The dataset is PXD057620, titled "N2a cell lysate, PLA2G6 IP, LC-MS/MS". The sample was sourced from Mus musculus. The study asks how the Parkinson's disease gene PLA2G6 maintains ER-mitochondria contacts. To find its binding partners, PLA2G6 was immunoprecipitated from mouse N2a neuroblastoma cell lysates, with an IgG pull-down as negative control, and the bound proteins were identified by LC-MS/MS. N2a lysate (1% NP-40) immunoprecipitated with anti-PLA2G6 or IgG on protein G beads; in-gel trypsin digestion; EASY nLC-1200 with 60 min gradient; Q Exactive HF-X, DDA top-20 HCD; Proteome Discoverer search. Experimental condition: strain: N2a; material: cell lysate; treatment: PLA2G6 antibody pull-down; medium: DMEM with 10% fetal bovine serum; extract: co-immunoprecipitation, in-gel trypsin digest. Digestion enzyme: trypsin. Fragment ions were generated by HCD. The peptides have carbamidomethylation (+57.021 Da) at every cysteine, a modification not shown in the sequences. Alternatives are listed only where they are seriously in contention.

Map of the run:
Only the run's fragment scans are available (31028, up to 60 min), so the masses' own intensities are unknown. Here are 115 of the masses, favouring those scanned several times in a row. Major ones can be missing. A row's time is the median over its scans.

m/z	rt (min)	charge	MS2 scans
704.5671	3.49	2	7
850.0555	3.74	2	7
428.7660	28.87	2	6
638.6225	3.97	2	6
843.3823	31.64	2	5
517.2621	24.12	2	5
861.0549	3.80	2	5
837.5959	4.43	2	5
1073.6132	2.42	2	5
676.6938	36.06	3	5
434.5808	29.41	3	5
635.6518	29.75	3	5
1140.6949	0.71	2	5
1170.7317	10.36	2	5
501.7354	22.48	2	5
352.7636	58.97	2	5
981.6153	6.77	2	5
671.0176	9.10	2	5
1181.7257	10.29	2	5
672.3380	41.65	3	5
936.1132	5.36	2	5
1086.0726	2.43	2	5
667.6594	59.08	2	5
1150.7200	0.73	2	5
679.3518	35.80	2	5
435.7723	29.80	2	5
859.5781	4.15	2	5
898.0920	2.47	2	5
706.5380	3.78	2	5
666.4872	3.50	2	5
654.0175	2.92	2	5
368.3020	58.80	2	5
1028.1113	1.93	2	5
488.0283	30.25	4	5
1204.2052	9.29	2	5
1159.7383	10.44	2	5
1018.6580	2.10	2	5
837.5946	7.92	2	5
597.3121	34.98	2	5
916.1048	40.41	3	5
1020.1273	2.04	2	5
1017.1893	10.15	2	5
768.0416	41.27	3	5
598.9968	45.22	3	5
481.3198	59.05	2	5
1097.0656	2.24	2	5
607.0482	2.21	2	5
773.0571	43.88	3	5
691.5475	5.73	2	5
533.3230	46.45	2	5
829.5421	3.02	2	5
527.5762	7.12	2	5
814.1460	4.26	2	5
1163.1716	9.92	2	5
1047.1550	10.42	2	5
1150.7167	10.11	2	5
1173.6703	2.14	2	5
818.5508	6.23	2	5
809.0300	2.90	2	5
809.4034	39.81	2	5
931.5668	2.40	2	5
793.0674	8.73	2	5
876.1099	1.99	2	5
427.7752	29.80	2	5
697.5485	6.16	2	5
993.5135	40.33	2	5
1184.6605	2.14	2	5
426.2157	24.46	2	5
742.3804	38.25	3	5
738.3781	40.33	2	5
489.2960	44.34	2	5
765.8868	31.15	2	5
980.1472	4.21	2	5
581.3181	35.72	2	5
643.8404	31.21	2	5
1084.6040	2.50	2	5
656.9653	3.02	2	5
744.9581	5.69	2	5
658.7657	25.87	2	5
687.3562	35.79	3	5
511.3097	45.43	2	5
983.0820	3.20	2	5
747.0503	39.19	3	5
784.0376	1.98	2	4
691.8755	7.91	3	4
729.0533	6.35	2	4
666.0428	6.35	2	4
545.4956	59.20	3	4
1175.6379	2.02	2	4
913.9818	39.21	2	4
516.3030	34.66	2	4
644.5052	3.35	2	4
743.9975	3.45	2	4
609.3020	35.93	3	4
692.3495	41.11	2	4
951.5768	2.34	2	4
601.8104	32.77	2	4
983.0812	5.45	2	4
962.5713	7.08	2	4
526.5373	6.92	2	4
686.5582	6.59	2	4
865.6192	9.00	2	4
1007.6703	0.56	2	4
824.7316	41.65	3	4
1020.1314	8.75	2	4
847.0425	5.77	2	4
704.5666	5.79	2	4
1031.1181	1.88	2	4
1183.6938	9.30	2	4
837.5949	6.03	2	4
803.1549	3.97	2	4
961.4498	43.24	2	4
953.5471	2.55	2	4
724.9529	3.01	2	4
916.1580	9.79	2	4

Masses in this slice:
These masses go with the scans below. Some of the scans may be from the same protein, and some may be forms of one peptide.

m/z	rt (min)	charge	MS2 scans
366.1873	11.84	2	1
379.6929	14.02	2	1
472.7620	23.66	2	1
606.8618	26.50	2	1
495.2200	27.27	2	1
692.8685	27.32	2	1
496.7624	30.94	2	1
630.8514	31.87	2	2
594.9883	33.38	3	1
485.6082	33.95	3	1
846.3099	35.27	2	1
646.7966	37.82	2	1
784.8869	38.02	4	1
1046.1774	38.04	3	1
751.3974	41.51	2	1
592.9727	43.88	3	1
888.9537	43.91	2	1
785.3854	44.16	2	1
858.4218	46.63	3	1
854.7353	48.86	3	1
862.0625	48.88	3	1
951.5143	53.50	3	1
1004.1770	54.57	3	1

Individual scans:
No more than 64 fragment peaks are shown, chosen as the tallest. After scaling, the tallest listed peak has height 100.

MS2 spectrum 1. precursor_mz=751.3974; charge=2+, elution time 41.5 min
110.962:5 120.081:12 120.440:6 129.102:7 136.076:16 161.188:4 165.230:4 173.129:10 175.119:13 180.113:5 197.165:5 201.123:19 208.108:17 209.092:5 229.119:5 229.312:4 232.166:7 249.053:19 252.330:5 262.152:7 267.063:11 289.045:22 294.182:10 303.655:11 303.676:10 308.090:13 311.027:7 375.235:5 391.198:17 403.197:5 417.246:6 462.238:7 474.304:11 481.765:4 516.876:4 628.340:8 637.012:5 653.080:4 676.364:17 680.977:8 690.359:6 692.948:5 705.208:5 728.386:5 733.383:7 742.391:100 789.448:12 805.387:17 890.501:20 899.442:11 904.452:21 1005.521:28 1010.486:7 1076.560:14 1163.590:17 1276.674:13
Peptide call: QPLSADTLSDVLSR (prob. 0.99)
From: FRY like transcription coactivator (Fryl, F8VQ05)
Fragment assignments: 173.129 = internal LS-CO, 175.119 = y1, 201.123 = internal LS, 208.108 = b2-H2O, 209.092 = b2-NH3, 262.152 = y2, 375.235 = y3, 474.304 = y4, 676.364 = y6, 742.391 = prec-H2O^2, 789.448 = y7, 890.501 = y8, 1005.521 = y9, 1010.486 = b10-H2O, 1076.560 = y10, 1163.590 = y11, 1276.674 = y12

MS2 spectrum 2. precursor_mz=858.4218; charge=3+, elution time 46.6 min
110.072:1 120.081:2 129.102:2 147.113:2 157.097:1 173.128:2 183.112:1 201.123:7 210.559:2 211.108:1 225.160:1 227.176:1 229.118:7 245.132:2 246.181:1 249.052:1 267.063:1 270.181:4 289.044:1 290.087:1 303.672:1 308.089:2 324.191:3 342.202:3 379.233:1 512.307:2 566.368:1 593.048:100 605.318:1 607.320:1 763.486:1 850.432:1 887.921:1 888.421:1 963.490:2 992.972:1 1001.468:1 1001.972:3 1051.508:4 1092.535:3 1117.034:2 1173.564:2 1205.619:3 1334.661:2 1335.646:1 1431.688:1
Peptide call: EVLMVEVENVAHEDFQVTEEVK (prob. 0.90)
From: Lon protease homolog, mitochondrial (Lonp1, Q8CGK3)
Fragment assignments: 110.072 = immonium H, 120.081 = immonium F, 129.102 = y1-H2O, 147.113 = y1, 201.123 = a2, 211.108 = b2-H2O, 229.118 = b2, 246.181 = y2, 324.191 = b3-H2O, 342.202 = b3, 605.318 = y5, 1001.468 = y17^2, 1431.688 = y12
Probably co-isolated: GVLLEIEDLQANQFK (2+, m/z 858.96): 157.097 = b2, 270.181 = b3, 512.307 = b5, 607.320 = y5, 963.490 = y8, 1092.535 = y9, 1205.619 = y10, 1334.661 = y11

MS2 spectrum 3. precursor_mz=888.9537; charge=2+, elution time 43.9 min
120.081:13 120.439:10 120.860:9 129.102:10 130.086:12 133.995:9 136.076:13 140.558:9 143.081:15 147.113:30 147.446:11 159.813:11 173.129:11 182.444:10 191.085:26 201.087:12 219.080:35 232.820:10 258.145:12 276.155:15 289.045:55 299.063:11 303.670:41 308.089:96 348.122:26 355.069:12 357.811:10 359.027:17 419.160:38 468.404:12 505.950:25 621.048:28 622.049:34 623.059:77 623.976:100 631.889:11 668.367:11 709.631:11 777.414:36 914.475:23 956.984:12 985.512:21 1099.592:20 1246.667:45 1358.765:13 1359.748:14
Peptide call: SMEAIFLAHGPSFIEK (prob. 0.99)
From: Ectonucleotide pyrophosphatase/phosphodiesterase family member 3 (Enpp3, Q6DYE8)
Fragment assignments: 120.081 = immonium F, 129.102 = y1-H2O, 130.086 = y1-NH3, 147.113 = y1, 191.085 = a2, 219.080 = b2, 258.145 = y2-H2O, 276.155 = y2, 348.122 = b3, 419.160 = b4, 777.414 = y7, 914.475 = y8, 985.512 = y9

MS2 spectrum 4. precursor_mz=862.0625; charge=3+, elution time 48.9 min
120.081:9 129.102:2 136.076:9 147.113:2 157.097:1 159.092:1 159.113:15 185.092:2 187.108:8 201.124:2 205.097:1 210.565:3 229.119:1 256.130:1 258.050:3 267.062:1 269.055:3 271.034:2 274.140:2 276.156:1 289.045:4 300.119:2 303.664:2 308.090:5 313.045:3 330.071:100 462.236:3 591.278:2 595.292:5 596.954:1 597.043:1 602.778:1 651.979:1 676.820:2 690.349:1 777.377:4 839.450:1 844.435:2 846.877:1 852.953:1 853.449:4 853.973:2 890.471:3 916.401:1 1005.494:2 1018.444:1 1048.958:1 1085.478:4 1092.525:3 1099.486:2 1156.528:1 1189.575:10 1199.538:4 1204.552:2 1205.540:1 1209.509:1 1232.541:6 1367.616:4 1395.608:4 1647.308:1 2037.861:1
Peptide call: no confident match

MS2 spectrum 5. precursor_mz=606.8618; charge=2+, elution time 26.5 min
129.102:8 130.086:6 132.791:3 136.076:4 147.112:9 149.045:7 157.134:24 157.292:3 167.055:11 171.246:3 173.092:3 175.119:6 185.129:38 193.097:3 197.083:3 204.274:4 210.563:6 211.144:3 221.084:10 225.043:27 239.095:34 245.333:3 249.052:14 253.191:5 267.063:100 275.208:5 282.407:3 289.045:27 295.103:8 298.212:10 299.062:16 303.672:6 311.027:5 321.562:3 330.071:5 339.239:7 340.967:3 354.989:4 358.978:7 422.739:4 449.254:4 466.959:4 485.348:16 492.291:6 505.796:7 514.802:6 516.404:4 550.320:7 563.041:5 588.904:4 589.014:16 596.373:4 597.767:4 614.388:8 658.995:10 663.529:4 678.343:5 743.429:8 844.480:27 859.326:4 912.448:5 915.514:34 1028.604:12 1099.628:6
Peptide call: LALATEEPIKK (prob. 0.99)
From: Ectonucleotide pyrophosphatase/phosphodiesterase family member 3 (Enpp3, Q6DYE8)
Fragment assignments: 129.102 = y1-H2O, 130.086 = y1-NH3, 147.112 = y1, 157.134 = a2, 185.129 = b2, 275.208 = y2, 298.212 = b3, 339.239 = internal PIK, 422.739 = y7^2, 449.254 = y8-H2O^2, 485.348 = y4, 505.796 = y9-H2O^2, 514.802 = y9^2, 550.320 = y10^2, 596.373 = y5-H2O, 614.388 = y5, 743.429 = y6, 844.480 = y7, 915.514 = y8, 1028.604 = y9, 1099.628 = y10

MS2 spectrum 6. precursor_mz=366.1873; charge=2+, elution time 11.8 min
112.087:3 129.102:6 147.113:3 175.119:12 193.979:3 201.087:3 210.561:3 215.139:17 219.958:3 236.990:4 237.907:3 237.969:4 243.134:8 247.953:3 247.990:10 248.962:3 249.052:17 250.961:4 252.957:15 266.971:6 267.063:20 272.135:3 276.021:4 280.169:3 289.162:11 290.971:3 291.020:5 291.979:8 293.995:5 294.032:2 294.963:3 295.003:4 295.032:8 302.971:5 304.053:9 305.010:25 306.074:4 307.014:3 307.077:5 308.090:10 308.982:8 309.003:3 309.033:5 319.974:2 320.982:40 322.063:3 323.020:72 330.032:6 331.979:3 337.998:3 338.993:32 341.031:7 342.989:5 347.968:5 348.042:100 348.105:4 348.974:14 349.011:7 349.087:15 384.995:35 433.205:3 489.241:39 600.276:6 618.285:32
Peptide call: LEGGAER (prob. 0.85)
From: H1.10 linker histone (H1f10, A0A991ENW0)
Fragment assignments: 112.087 = immonium R-NH3, 175.119 = y1, 215.139 = a2, 243.134 = b2, 489.241 = y5, 600.276 = y6-H2O, 618.285 = y6

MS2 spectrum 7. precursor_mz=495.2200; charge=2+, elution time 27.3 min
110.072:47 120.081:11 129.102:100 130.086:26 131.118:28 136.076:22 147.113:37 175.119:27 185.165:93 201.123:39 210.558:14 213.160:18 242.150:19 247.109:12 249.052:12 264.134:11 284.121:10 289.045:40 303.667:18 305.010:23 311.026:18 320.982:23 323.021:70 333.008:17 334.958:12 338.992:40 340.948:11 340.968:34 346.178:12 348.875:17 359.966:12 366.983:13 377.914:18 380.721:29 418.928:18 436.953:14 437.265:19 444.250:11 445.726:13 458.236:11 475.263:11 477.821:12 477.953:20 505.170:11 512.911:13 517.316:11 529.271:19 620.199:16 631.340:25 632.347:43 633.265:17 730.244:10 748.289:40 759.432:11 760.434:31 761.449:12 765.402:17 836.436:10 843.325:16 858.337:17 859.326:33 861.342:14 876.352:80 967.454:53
Peptide call: IQDWYDK and a sodium ion in place of a proton (+21.982 Da), position not fixed by the fragments (prob. 0.90)
From: Keratin, type I cytoskeletal 9 (KRT9, P35527, Homo sapiens) (or a close relative), a common contaminant
Fragment assignments: 129.102 = y1-H2O, 130.086 = y1-NH3, 136.076 = immonium Y, 147.113 = y1, 242.150 = b2, 284.121 = y2, 633.265 = y4, 748.289 = y5, 843.325 = b6, 858.337 = y6-H2O, 859.326 = y6-NH3, 876.352 = y6

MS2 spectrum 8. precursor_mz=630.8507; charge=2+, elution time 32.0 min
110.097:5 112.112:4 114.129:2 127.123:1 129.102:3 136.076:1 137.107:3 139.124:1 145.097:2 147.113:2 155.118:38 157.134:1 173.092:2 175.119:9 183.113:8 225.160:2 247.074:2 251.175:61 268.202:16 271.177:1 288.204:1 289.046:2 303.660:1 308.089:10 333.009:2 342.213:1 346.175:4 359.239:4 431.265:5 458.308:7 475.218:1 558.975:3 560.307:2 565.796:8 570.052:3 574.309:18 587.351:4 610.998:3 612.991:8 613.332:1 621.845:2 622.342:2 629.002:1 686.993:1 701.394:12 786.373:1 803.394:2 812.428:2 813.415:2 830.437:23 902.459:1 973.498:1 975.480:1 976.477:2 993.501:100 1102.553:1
Peptide call: MTREREVALR (prob. 0.90)
From: Uncharacterized protein (Fibp, Q8BTK1)
Fragment assignments: 175.119 = y1, 271.177 = y2-NH3, 288.204 = y2, 342.213 = y3-NH3, 359.239 = y3, 458.308 = y4, 587.351 = y5, 621.845 = prec-H2O^2, 622.342 = prec-NH3^2, 803.394 = b6, 902.459 = b7, 973.498 = b8

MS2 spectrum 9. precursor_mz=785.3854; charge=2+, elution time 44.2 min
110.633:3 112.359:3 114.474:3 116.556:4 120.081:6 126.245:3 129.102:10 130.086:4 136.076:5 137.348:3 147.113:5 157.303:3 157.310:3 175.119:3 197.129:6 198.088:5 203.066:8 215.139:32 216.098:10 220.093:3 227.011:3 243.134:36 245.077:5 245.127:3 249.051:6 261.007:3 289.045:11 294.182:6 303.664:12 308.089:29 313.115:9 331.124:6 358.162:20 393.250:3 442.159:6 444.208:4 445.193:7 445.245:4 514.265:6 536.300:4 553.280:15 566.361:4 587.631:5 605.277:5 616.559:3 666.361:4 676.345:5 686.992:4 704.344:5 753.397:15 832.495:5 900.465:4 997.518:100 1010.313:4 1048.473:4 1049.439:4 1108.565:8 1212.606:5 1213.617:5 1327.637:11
Peptide call: IEDSQPFSLCVFK (prob. 0.99)
From: Putative gag-pol protein (gag-pol, Q1W5W7)
Fragment assignments: 120.081 = immonium F, 129.102 = y1-H2O, 130.086 = y1-NH3, 147.113 = y1, 198.088 = internal SQ-H2O, 203.066 = internal DS, 215.139 = a2, 216.098 = internal SQ, 243.134 = b2, 245.077 = internal ED, 245.127 = internal PF, 294.182 = y2, 313.115 = internal DSQ-H2O, 331.124 = internal DSQ, 358.162 = b3, 393.250 = y3, 445.193 = b4, 445.245 = internal PFSL, 553.280 = y4, 605.277 = internal PFSLC, 666.361 = y5, 704.344 = internal PFSLCV, 753.397 = y6, 900.465 = y7, 997.518 = y8, 1212.606 = y10, 1213.617 = y10 M+1, 1327.637 = y11

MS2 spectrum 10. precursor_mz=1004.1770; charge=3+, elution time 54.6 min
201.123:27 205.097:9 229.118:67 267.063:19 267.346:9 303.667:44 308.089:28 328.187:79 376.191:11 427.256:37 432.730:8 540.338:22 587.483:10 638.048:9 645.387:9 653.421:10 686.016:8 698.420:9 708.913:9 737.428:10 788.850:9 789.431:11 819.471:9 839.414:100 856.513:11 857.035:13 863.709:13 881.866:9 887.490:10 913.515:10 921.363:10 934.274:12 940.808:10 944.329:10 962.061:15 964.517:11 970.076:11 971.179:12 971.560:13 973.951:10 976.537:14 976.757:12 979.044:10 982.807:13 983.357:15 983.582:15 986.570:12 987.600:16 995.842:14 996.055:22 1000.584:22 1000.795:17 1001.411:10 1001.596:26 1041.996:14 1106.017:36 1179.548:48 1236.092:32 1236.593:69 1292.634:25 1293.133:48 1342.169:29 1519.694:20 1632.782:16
Peptide call: DLVVLLFETALLSSGFSLEDPQTHSNR + a sodium ion in place of a proton (+21.982 Da) (site open) (prob. 0.40)
From: Heat shock protein HSP 90-beta (Hsp90ab1, P11499), if the peptide is right
Fragment assignments: 201.123 = a2, 205.097 = internal GF, 229.118 = b2, 328.187 = b3, 376.191 = y3, 427.256 = b4, 540.338 = b5, 653.421 = b6, 839.414 = y7, 1106.017 = y20^2, 1179.548 = y21^2, 1236.092 = y22^2, 1236.593 = y22^2 M+1, 1292.634 = y23^2, 1293.133 = y23^2 M+1, 1342.169 = y24^2

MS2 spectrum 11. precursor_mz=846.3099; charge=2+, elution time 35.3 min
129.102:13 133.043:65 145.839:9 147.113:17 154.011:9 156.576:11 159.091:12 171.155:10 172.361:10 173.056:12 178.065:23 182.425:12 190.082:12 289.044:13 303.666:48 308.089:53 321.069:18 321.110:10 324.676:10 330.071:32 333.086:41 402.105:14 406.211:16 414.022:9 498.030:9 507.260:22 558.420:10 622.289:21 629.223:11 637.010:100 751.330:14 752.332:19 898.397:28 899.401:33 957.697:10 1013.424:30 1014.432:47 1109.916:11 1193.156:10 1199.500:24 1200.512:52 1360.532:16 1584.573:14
Peptide call: GDCCWDFEDTCVK (prob. 0.99)
From: Ectonucleotide pyrophosphatase/phosphodiesterase family member 3 (Enpp3, Q6DYE8)
Fragment assignments: 129.102 = y1-H2O, 133.043 = immonium C(cam), 147.113 = y1, 159.091 = immonium W, 173.056 = b2, 333.086 = b3, 406.211 = y3, 507.260 = y4, 622.289 = y5, 751.330 = y6, 898.397 = y7, 899.401 = y7 M+1, 1013.424 = y8, 1199.500 = y9

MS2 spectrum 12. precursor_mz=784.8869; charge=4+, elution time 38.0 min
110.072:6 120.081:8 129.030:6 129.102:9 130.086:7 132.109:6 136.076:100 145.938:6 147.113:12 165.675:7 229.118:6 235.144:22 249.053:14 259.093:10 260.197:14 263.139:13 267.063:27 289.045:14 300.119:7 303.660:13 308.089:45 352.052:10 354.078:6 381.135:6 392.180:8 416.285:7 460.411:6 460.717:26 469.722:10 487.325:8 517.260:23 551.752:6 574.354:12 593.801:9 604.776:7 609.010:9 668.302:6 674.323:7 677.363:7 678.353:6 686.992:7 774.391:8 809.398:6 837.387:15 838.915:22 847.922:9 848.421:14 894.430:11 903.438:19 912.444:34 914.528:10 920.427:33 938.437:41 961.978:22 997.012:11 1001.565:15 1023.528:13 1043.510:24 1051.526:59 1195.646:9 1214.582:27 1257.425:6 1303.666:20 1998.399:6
Peptide call: ADRPSFYTIYVEEPDSAGHSSGPVSAGVIK (prob. 0.99)
From: Ectonucleotide pyrophosphatase/phosphodiesterase family member 3 (Enpp3, Q6DYE8)
Fragment assignments: 110.072 = immonium H, 120.081 = immonium F, 129.102 = y1-H2O, 130.086 = y1-NH3, 136.076 = immonium Y, 147.113 = y1, 229.118 = internal VE, 235.144 = internal YV-CO, 259.093 = internal EE, 260.197 = y2, 263.139 = internal YV, 300.119 = internal PDS, 392.180 = internal YVE, 416.285 = y4, 460.717 = b8-H2O^2, 469.722 = b8^2, 487.325 = y5, 517.260 = b9-H2O^2, 574.354 = y6, 674.323 = b6, 677.363 = y15^2, 774.391 = y17-H2O^2, 809.398 = a7, 837.387 = b7, 838.915 = y18-H2O^2, 847.922 = y18^2, 848.421 = y18^2 M+1, 903.438 = y19-H2O^2, 912.444 = y19^2, 914.528 = y10, 920.427 = b8-H2O, 938.437 = b8, 961.978 = y20^2, 1001.565 = y11, 1023.528 = a9, 1043.510 = y21^2, 1051.526 = b9, 1195.646 = y13, 1214.582 = b10

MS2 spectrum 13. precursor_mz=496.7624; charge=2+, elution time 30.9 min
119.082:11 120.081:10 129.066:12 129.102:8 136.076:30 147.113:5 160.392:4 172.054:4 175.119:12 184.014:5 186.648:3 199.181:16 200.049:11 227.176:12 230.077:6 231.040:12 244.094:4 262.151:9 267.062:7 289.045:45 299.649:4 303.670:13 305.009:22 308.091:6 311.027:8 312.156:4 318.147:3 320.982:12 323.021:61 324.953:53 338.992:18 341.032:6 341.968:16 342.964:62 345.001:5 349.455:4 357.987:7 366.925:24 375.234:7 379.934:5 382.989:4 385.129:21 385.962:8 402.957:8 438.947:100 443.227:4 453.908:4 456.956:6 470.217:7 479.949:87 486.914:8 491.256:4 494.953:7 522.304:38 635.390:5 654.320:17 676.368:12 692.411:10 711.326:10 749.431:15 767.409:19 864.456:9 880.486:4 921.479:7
Peptide call: AGDGGIFISR (prob. 0.90)
From: Protein scribble homolog (Scrib, Q80U72)
Fragment assignments: 120.081 = immonium F, 129.066 = b2, 175.119 = y1, 244.094 = b3, 262.151 = y2, 375.234 = y3, 522.304 = y4, 635.390 = y5, 692.411 = y6, 749.431 = y7, 864.456 = y8, 921.479 = y9

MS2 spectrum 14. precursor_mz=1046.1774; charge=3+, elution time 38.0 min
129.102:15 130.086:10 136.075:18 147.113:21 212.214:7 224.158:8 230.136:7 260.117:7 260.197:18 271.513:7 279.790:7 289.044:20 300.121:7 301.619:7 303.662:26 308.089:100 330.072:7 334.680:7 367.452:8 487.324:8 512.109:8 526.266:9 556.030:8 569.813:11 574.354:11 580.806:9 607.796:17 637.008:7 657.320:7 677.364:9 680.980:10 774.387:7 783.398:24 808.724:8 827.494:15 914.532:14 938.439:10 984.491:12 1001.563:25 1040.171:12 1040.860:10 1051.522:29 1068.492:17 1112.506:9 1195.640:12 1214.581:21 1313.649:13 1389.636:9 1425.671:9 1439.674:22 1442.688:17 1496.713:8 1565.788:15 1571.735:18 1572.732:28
The same neutral mass as scan 12, at another charge and at about the same time. The peaks in common include scan 12's y1, y2, y5, y6, y10, y11, y13 and y15^2.
Peptide call: ADRPSFYTIYVEEPDSAGHSSGPVSAGVIK (prob. 0.99)
From: Ectonucleotide pyrophosphatase/phosphodiesterase family member 3 (Enpp3, Q6DYE8)
Fragment assignments: 129.102 = y1-H2O, 130.086 = y1-NH3, 136.075 = immonium Y, 147.113 = y1, 260.197 = y2, 300.121 = internal PDS, 487.324 = y5, 526.266 = b9^2, 569.813 = y12^2, 574.354 = y6, 607.796 = b10^2, 657.320 = b11^2, 677.364 = y15^2, 774.387 = y17-H2O^2, 783.398 = y17^2, 827.494 = y9, 914.532 = y10, 938.439 = b8, 1001.563 = y11, 1040.171 = prec-H2O^3, 1051.522 = b9, 1068.492 = b19^2, 1195.640 = y13, 1214.581 = b10, 1313.649 = b11, 1389.636 = b27^2, 1425.671 = b12-NH3, 1442.688 = b12, 1565.788 = y17, 1571.735 = b13, 1572.732 = b13 M+1

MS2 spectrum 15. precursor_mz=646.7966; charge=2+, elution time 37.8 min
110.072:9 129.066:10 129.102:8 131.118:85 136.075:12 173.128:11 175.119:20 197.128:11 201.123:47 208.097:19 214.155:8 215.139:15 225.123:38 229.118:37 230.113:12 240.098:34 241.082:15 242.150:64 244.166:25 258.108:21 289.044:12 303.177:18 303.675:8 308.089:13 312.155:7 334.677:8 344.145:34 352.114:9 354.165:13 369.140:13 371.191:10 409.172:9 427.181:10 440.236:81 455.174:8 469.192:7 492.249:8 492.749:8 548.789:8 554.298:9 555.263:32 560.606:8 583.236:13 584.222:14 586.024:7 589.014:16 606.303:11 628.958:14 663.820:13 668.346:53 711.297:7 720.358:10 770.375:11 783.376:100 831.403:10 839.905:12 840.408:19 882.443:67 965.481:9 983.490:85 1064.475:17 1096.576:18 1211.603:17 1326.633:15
Peptide call: VEYMTDYFPK (prob. 0.90)
From: Ectonucleotide pyrophosphatase/phosphodiesterase family member 3 (Enpp3, Q6DYE8)
Fragment assignments: 129.102 = y1-H2O, 136.075 = immonium Y, 201.123 = a2, 229.118 = b2, 244.166 = y2, 554.298 = y4, 770.375 = y6, 1064.475 = y8

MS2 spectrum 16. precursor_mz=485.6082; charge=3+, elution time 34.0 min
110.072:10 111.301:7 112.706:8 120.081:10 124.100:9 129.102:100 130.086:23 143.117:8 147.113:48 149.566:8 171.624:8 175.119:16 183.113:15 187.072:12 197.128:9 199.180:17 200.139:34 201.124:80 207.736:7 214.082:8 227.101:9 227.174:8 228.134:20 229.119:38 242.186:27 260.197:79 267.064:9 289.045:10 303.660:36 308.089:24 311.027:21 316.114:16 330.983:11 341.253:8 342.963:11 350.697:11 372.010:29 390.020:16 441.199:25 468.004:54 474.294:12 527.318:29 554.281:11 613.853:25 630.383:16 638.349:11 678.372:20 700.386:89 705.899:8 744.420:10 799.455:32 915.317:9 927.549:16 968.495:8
Peptide call: VEGEIKVPEVDIK (prob. 0.99)
From: AHNAK nucleoprotein (Ahnak, E9Q616)
Fragment assignments: 129.102 = y1-H2O, 130.086 = y1-NH3, 147.113 = y1, 187.072 = internal EG, 197.128 = internal VP, 201.124 = a2, 227.101 = internal PE, 229.119 = b2, 242.186 = y2-H2O, 260.197 = y2, 316.114 = internal EGE, 341.253 = internal IKV, 350.697 = y6^2, 441.199 = internal PEVD, 474.294 = y4, 554.281 = internal PEVDI, 613.853 = y11^2, 638.349 = b6-H2O, 678.372 = y12^2, 700.386 = y6, 799.455 = y7, 927.549 = y8

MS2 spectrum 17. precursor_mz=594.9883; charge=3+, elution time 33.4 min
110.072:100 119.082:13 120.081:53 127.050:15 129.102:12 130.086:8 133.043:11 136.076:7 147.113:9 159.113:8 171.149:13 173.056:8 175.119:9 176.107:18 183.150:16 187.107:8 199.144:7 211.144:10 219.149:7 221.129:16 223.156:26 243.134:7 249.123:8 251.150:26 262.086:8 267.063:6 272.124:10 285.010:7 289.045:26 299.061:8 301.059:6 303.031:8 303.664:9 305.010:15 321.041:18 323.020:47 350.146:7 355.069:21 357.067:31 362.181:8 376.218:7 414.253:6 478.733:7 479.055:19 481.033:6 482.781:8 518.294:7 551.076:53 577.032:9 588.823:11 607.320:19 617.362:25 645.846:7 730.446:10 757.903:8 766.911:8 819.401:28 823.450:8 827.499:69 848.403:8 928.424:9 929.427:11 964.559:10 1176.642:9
Peptide call: HLEINPDHPIVETLR (prob. 0.99)
From: Heat shock protein HSP 90-beta (Hsp90ab1, P11499)
Fragment assignments: 110.072 = immonium H, 175.119 = y1, 183.150 = internal PI-CO, 211.144 = internal PI, 223.156 = a2, 243.134 = internal LE, 251.150 = b2, 350.146 = internal PDH, 362.181 = b3-H2O, 414.253 = y7^2, 478.733 = b8^2, 482.781 = y8^2, 518.294 = y4, 588.823 = y10^2, 607.320 = b5, 617.362 = y5, 645.846 = y11^2, 730.446 = y6, 757.903 = y13-H2O^2, 766.911 = y13^2, 819.401 = b7, 823.450 = y14^2, 827.499 = y7, 964.559 = y8, 1176.642 = y10

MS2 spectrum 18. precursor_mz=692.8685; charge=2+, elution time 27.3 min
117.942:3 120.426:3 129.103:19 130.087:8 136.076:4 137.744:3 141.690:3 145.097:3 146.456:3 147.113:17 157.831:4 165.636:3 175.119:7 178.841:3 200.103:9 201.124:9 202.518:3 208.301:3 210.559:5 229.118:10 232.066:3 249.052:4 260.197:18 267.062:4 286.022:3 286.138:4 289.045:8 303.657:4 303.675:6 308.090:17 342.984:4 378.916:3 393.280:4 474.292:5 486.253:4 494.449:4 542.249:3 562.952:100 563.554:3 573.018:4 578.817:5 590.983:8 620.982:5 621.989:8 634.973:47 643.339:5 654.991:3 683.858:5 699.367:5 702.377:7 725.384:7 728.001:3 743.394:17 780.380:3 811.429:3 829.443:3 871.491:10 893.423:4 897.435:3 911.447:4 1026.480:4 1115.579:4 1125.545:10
Peptide call: VEGDLKGPDVDIK (prob. 0.99)
From: AHNAK nucleoprotein (Ahnak, E9Q616)
Fragment assignments: 129.103 = y1-H2O, 130.087 = y1-NH3, 147.113 = y1, 201.124 = a2, 229.118 = b2, 260.197 = y2, 286.138 = b3, 474.292 = y4, 578.817 = y11^2, 643.339 = y12^2, 683.858 = prec-H2O^2, 699.367 = b7, 725.384 = y7-H2O, 743.394 = y7, 871.491 = y8, 911.447 = b9, 1125.545 = b11

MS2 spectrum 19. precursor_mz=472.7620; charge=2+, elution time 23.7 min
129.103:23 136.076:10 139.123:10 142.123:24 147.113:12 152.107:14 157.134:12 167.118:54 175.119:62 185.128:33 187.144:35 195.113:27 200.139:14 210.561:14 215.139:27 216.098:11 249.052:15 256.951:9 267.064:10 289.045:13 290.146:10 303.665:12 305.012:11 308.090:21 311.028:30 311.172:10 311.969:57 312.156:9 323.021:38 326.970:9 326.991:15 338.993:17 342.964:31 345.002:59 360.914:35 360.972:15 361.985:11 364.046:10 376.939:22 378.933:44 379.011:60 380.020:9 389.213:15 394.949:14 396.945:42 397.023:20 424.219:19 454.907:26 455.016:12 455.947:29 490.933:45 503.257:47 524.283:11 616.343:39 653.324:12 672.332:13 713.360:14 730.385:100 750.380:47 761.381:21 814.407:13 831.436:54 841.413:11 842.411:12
Peptide call: LTNLNVDR (prob. 0.99)
From: Protein scribble homolog (Scrib, Q80U72)
Fragment assignments: 175.119 = y1, 187.144 = a2, 215.139 = b2, 290.146 = y2, 311.172 = b3-H2O, 312.156 = b3-NH3, 389.213 = y3, 503.257 = y4, 616.343 = y5, 713.360 = y6-NH3, 730.385 = y6, 814.407 = y7-NH3, 831.436 = y7

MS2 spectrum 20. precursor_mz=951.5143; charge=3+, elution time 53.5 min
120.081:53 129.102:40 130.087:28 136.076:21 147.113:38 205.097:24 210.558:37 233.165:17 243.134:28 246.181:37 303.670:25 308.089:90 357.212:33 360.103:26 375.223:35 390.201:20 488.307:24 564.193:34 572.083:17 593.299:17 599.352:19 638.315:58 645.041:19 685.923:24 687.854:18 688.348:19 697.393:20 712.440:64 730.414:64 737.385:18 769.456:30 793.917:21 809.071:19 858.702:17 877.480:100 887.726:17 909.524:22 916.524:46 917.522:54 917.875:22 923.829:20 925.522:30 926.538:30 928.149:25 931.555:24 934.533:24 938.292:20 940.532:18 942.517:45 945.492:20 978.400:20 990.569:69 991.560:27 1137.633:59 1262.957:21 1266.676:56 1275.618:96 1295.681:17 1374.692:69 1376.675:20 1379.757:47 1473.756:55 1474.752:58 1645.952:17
Peptide call: RVTEILGFEDDVVIEFIFNQLEVK (prob. 0.90)
From: Serine/arginine repetitive matrix protein 1 (Srrm1, Q52KI8)
Fragment assignments: 120.081 = b2-NH3^2, 129.102 = y1-H2O, 130.087 = y1-NH3, 147.113 = y1, 205.097 = internal GF, 243.134 = internal EI, 246.181 = y2, 357.212 = y3-H2O, 360.103 = internal EDD, 375.223 = y3, 390.201 = internal IEF, 488.307 = y4, 599.352 = b5, 638.315 = b11^2, 687.854 = b12^2, 712.440 = b6, 730.414 = y6, 737.385 = b13^2, 769.456 = b7, 793.917 = b14^2, 877.480 = y7, 916.524 = b8, 917.522 = b8 M+1, 990.569 = y8, 1137.633 = y9, 1266.676 = y10, 1275.618 = b11, 1374.692 = b12, 1379.757 = y11, 1473.756 = b13, 1474.752 = b13 M+1

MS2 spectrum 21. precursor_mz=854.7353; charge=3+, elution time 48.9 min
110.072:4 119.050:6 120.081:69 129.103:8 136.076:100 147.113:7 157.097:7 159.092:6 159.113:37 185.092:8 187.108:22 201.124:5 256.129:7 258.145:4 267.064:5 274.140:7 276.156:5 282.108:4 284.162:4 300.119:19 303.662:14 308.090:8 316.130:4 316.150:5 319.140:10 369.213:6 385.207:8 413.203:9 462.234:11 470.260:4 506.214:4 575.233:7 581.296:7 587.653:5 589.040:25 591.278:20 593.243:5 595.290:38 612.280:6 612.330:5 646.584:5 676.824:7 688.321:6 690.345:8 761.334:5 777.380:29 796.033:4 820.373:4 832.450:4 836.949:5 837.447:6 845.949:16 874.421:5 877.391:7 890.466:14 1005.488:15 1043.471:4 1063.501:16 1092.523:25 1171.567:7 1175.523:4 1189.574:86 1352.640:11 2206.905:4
Peptide call: SVSLTCMINGFYPSDISVEWEK (prob. 0.99)
Fragment assignments: 120.081 = immonium F, 129.103 = y1-H2O, 136.076 = immonium Y, 147.113 = y1, 157.097 = internal PS-CO, 159.092 = immonium W, 159.113 = a2, 185.092 = internal PS, 187.108 = b2, 201.124 = internal SL, 256.129 = b3-H2O, 258.145 = y2-H2O, 274.140 = b3, 276.156 = y2, 282.108 = internal PSD-H2O, 300.119 = internal PSD, 316.130 = internal EW, 316.150 = internal SDI, 319.140 = internal NGF, 369.213 = b4-H2O, 413.203 = internal PSDI, 462.234 = y3, 470.260 = b5-H2O, 506.214 = internal LTCM, 591.278 = y4, 595.290 = y10^2, 676.824 = y11^2, 690.345 = y5, 761.334 = b7-H2O, 777.380 = y6, 874.421 = b8-H2O, 890.466 = y7, 1005.488 = y8, 1063.501 = b10, 1092.523 = y9, 1171.567 = y10-H2O, 1189.574 = y10, 1352.640 = y11

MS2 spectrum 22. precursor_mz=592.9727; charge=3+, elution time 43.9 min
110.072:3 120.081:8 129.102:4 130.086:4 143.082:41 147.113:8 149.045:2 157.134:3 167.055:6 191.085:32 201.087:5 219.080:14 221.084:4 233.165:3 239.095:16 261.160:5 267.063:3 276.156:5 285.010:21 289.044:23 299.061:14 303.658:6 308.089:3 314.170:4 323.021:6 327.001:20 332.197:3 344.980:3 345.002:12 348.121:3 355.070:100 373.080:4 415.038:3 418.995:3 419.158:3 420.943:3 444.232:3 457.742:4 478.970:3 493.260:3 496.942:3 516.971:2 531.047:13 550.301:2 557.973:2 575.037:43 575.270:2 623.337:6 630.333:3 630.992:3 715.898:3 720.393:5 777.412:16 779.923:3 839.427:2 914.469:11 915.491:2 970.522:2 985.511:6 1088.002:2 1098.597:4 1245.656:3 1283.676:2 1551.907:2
Same neutral mass as scan 3, at another charge and at about the same time. Shared peaks include scan 3's b2, b3, b4, y1, y2, y7, y8 and y9.
Peptide call: SMEAIFLAHGPSFIEK (prob. 0.99)
From: Ectonucleotide pyrophosphatase/phosphodiesterase family member 3 (Enpp3, Q6DYE8)
Fragment assignments: 110.072 = immonium H, 120.081 = immonium F, 129.102 = y1-H2O, 130.086 = y1-NH3, 147.113 = y1, 191.085 = a2, 219.080 = b2, 276.156 = y2, 303.658 = y5-NH3^2, 314.170 = internal EAI, 332.197 = internal AIF, 348.121 = b3, 419.158 = b4, 457.742 = y8^2, 493.260 = y9^2, 623.337 = y5, 720.393 = y6, 777.412 = y7, 779.923 = y14^2, 914.469 = y8, 985.511 = y9, 1098.597 = y10, 1245.656 = y11

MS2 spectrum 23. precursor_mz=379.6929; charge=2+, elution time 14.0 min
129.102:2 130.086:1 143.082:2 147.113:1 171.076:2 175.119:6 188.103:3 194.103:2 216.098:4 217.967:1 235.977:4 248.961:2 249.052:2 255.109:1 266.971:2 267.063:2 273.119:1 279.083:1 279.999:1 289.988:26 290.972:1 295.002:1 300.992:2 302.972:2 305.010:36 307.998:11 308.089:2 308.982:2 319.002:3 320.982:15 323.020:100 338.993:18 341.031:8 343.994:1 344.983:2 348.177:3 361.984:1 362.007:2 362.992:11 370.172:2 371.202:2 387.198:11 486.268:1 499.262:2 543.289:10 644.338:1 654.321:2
Peptide call: QSPAEAR (prob. 0.65)
From: Phostensin (Ppp1r18, Q8BQ30), if the peptide is right
Fragment assignments: 175.119 = y1, 188.103 = a2, 216.098 = b2, 543.289 = y5

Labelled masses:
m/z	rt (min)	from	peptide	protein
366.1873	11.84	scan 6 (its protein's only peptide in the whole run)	LEGGAER	H1f10 (rests on one peptide)
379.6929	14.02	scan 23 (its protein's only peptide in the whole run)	QSPAEAR (uncertain)	Ppp1r18, if the peptide is right (rests on one peptide)
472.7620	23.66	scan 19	LTNLNVDR	Scrib
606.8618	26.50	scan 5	LALATEEPIKK	Enpp3
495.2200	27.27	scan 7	IQDWYDK and a sodium ion in place of a proton (+21.982 Da), position not fixed by the fragments	KRT9 of Homo sapiens (or a close relative), a contaminant
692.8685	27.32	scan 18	VEGDLKGPDVDIK	Ahnak
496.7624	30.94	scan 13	AGDGGIFISR	Scrib
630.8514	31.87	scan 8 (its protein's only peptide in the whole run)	MTREREVALR	Fibp (rests on one peptide)
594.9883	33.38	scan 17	HLEINPDHPIVETLR	Hsp90ab1
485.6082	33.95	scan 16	VEGEIKVPEVDIK	Ahnak
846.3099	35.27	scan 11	GDCCWDFEDTCVK	Enpp3
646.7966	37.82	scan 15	VEYMTDYFPK	Enpp3
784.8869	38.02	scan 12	ADRPSFYTIYVEEPDSAGHSSGPVSAGVIK	Enpp3
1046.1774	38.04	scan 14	ADRPSFYTIYVEEPDSAGHSSGPVSAGVIK	Enpp3
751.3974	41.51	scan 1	QPLSADTLSDVLSR	Fryl
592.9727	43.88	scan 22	SMEAIFLAHGPSFIEK	Enpp3
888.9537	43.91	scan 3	SMEAIFLAHGPSFIEK	Enpp3
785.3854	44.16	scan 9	IEDSQPFSLCVFK	gag-pol
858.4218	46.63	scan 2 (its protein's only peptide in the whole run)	EVLMVEVENVAHEDFQVTEEVK	Lonp1 (rests on one peptide)
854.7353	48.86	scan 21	SVSLTCMINGFYPSDISVEWEK	-
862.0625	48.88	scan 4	not assigned	-
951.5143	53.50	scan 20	RVTEILGFEDDVVIEFIFNQLEVK	Srrm1
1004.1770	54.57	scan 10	DLVVLLFETALLSSGFSLEDPQTHSNR plus a sodium ion in place of a proton (+21.982 Da), site not determined (only a guess)	Hsp90ab1, if the peptide is right

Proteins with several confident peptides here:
- Scans 3, 5, 11, 12, 14, 15 and 22: 5 peptides of Ectonucleotide pyrophosphatase/phosphodiesterase family member 3 (Enpp3, Q6DYE8). These scans cover residues 5-15, 79-91, 311-340, 383-392 and 490-505 of its 874 residues.
- Scans 13 and 19: 2 peptides of Protein scribble homolog (Scrib, Q80U72). These scans cover residues 314-321 and 873-882 of its 1665 residues.
- Scans 16 and 18: 2 peptides of AHNAK nucleoprotein (Ahnak, E9Q616). These scans cover residues 2590-2602 and 2716-2728 of its 5656 residues.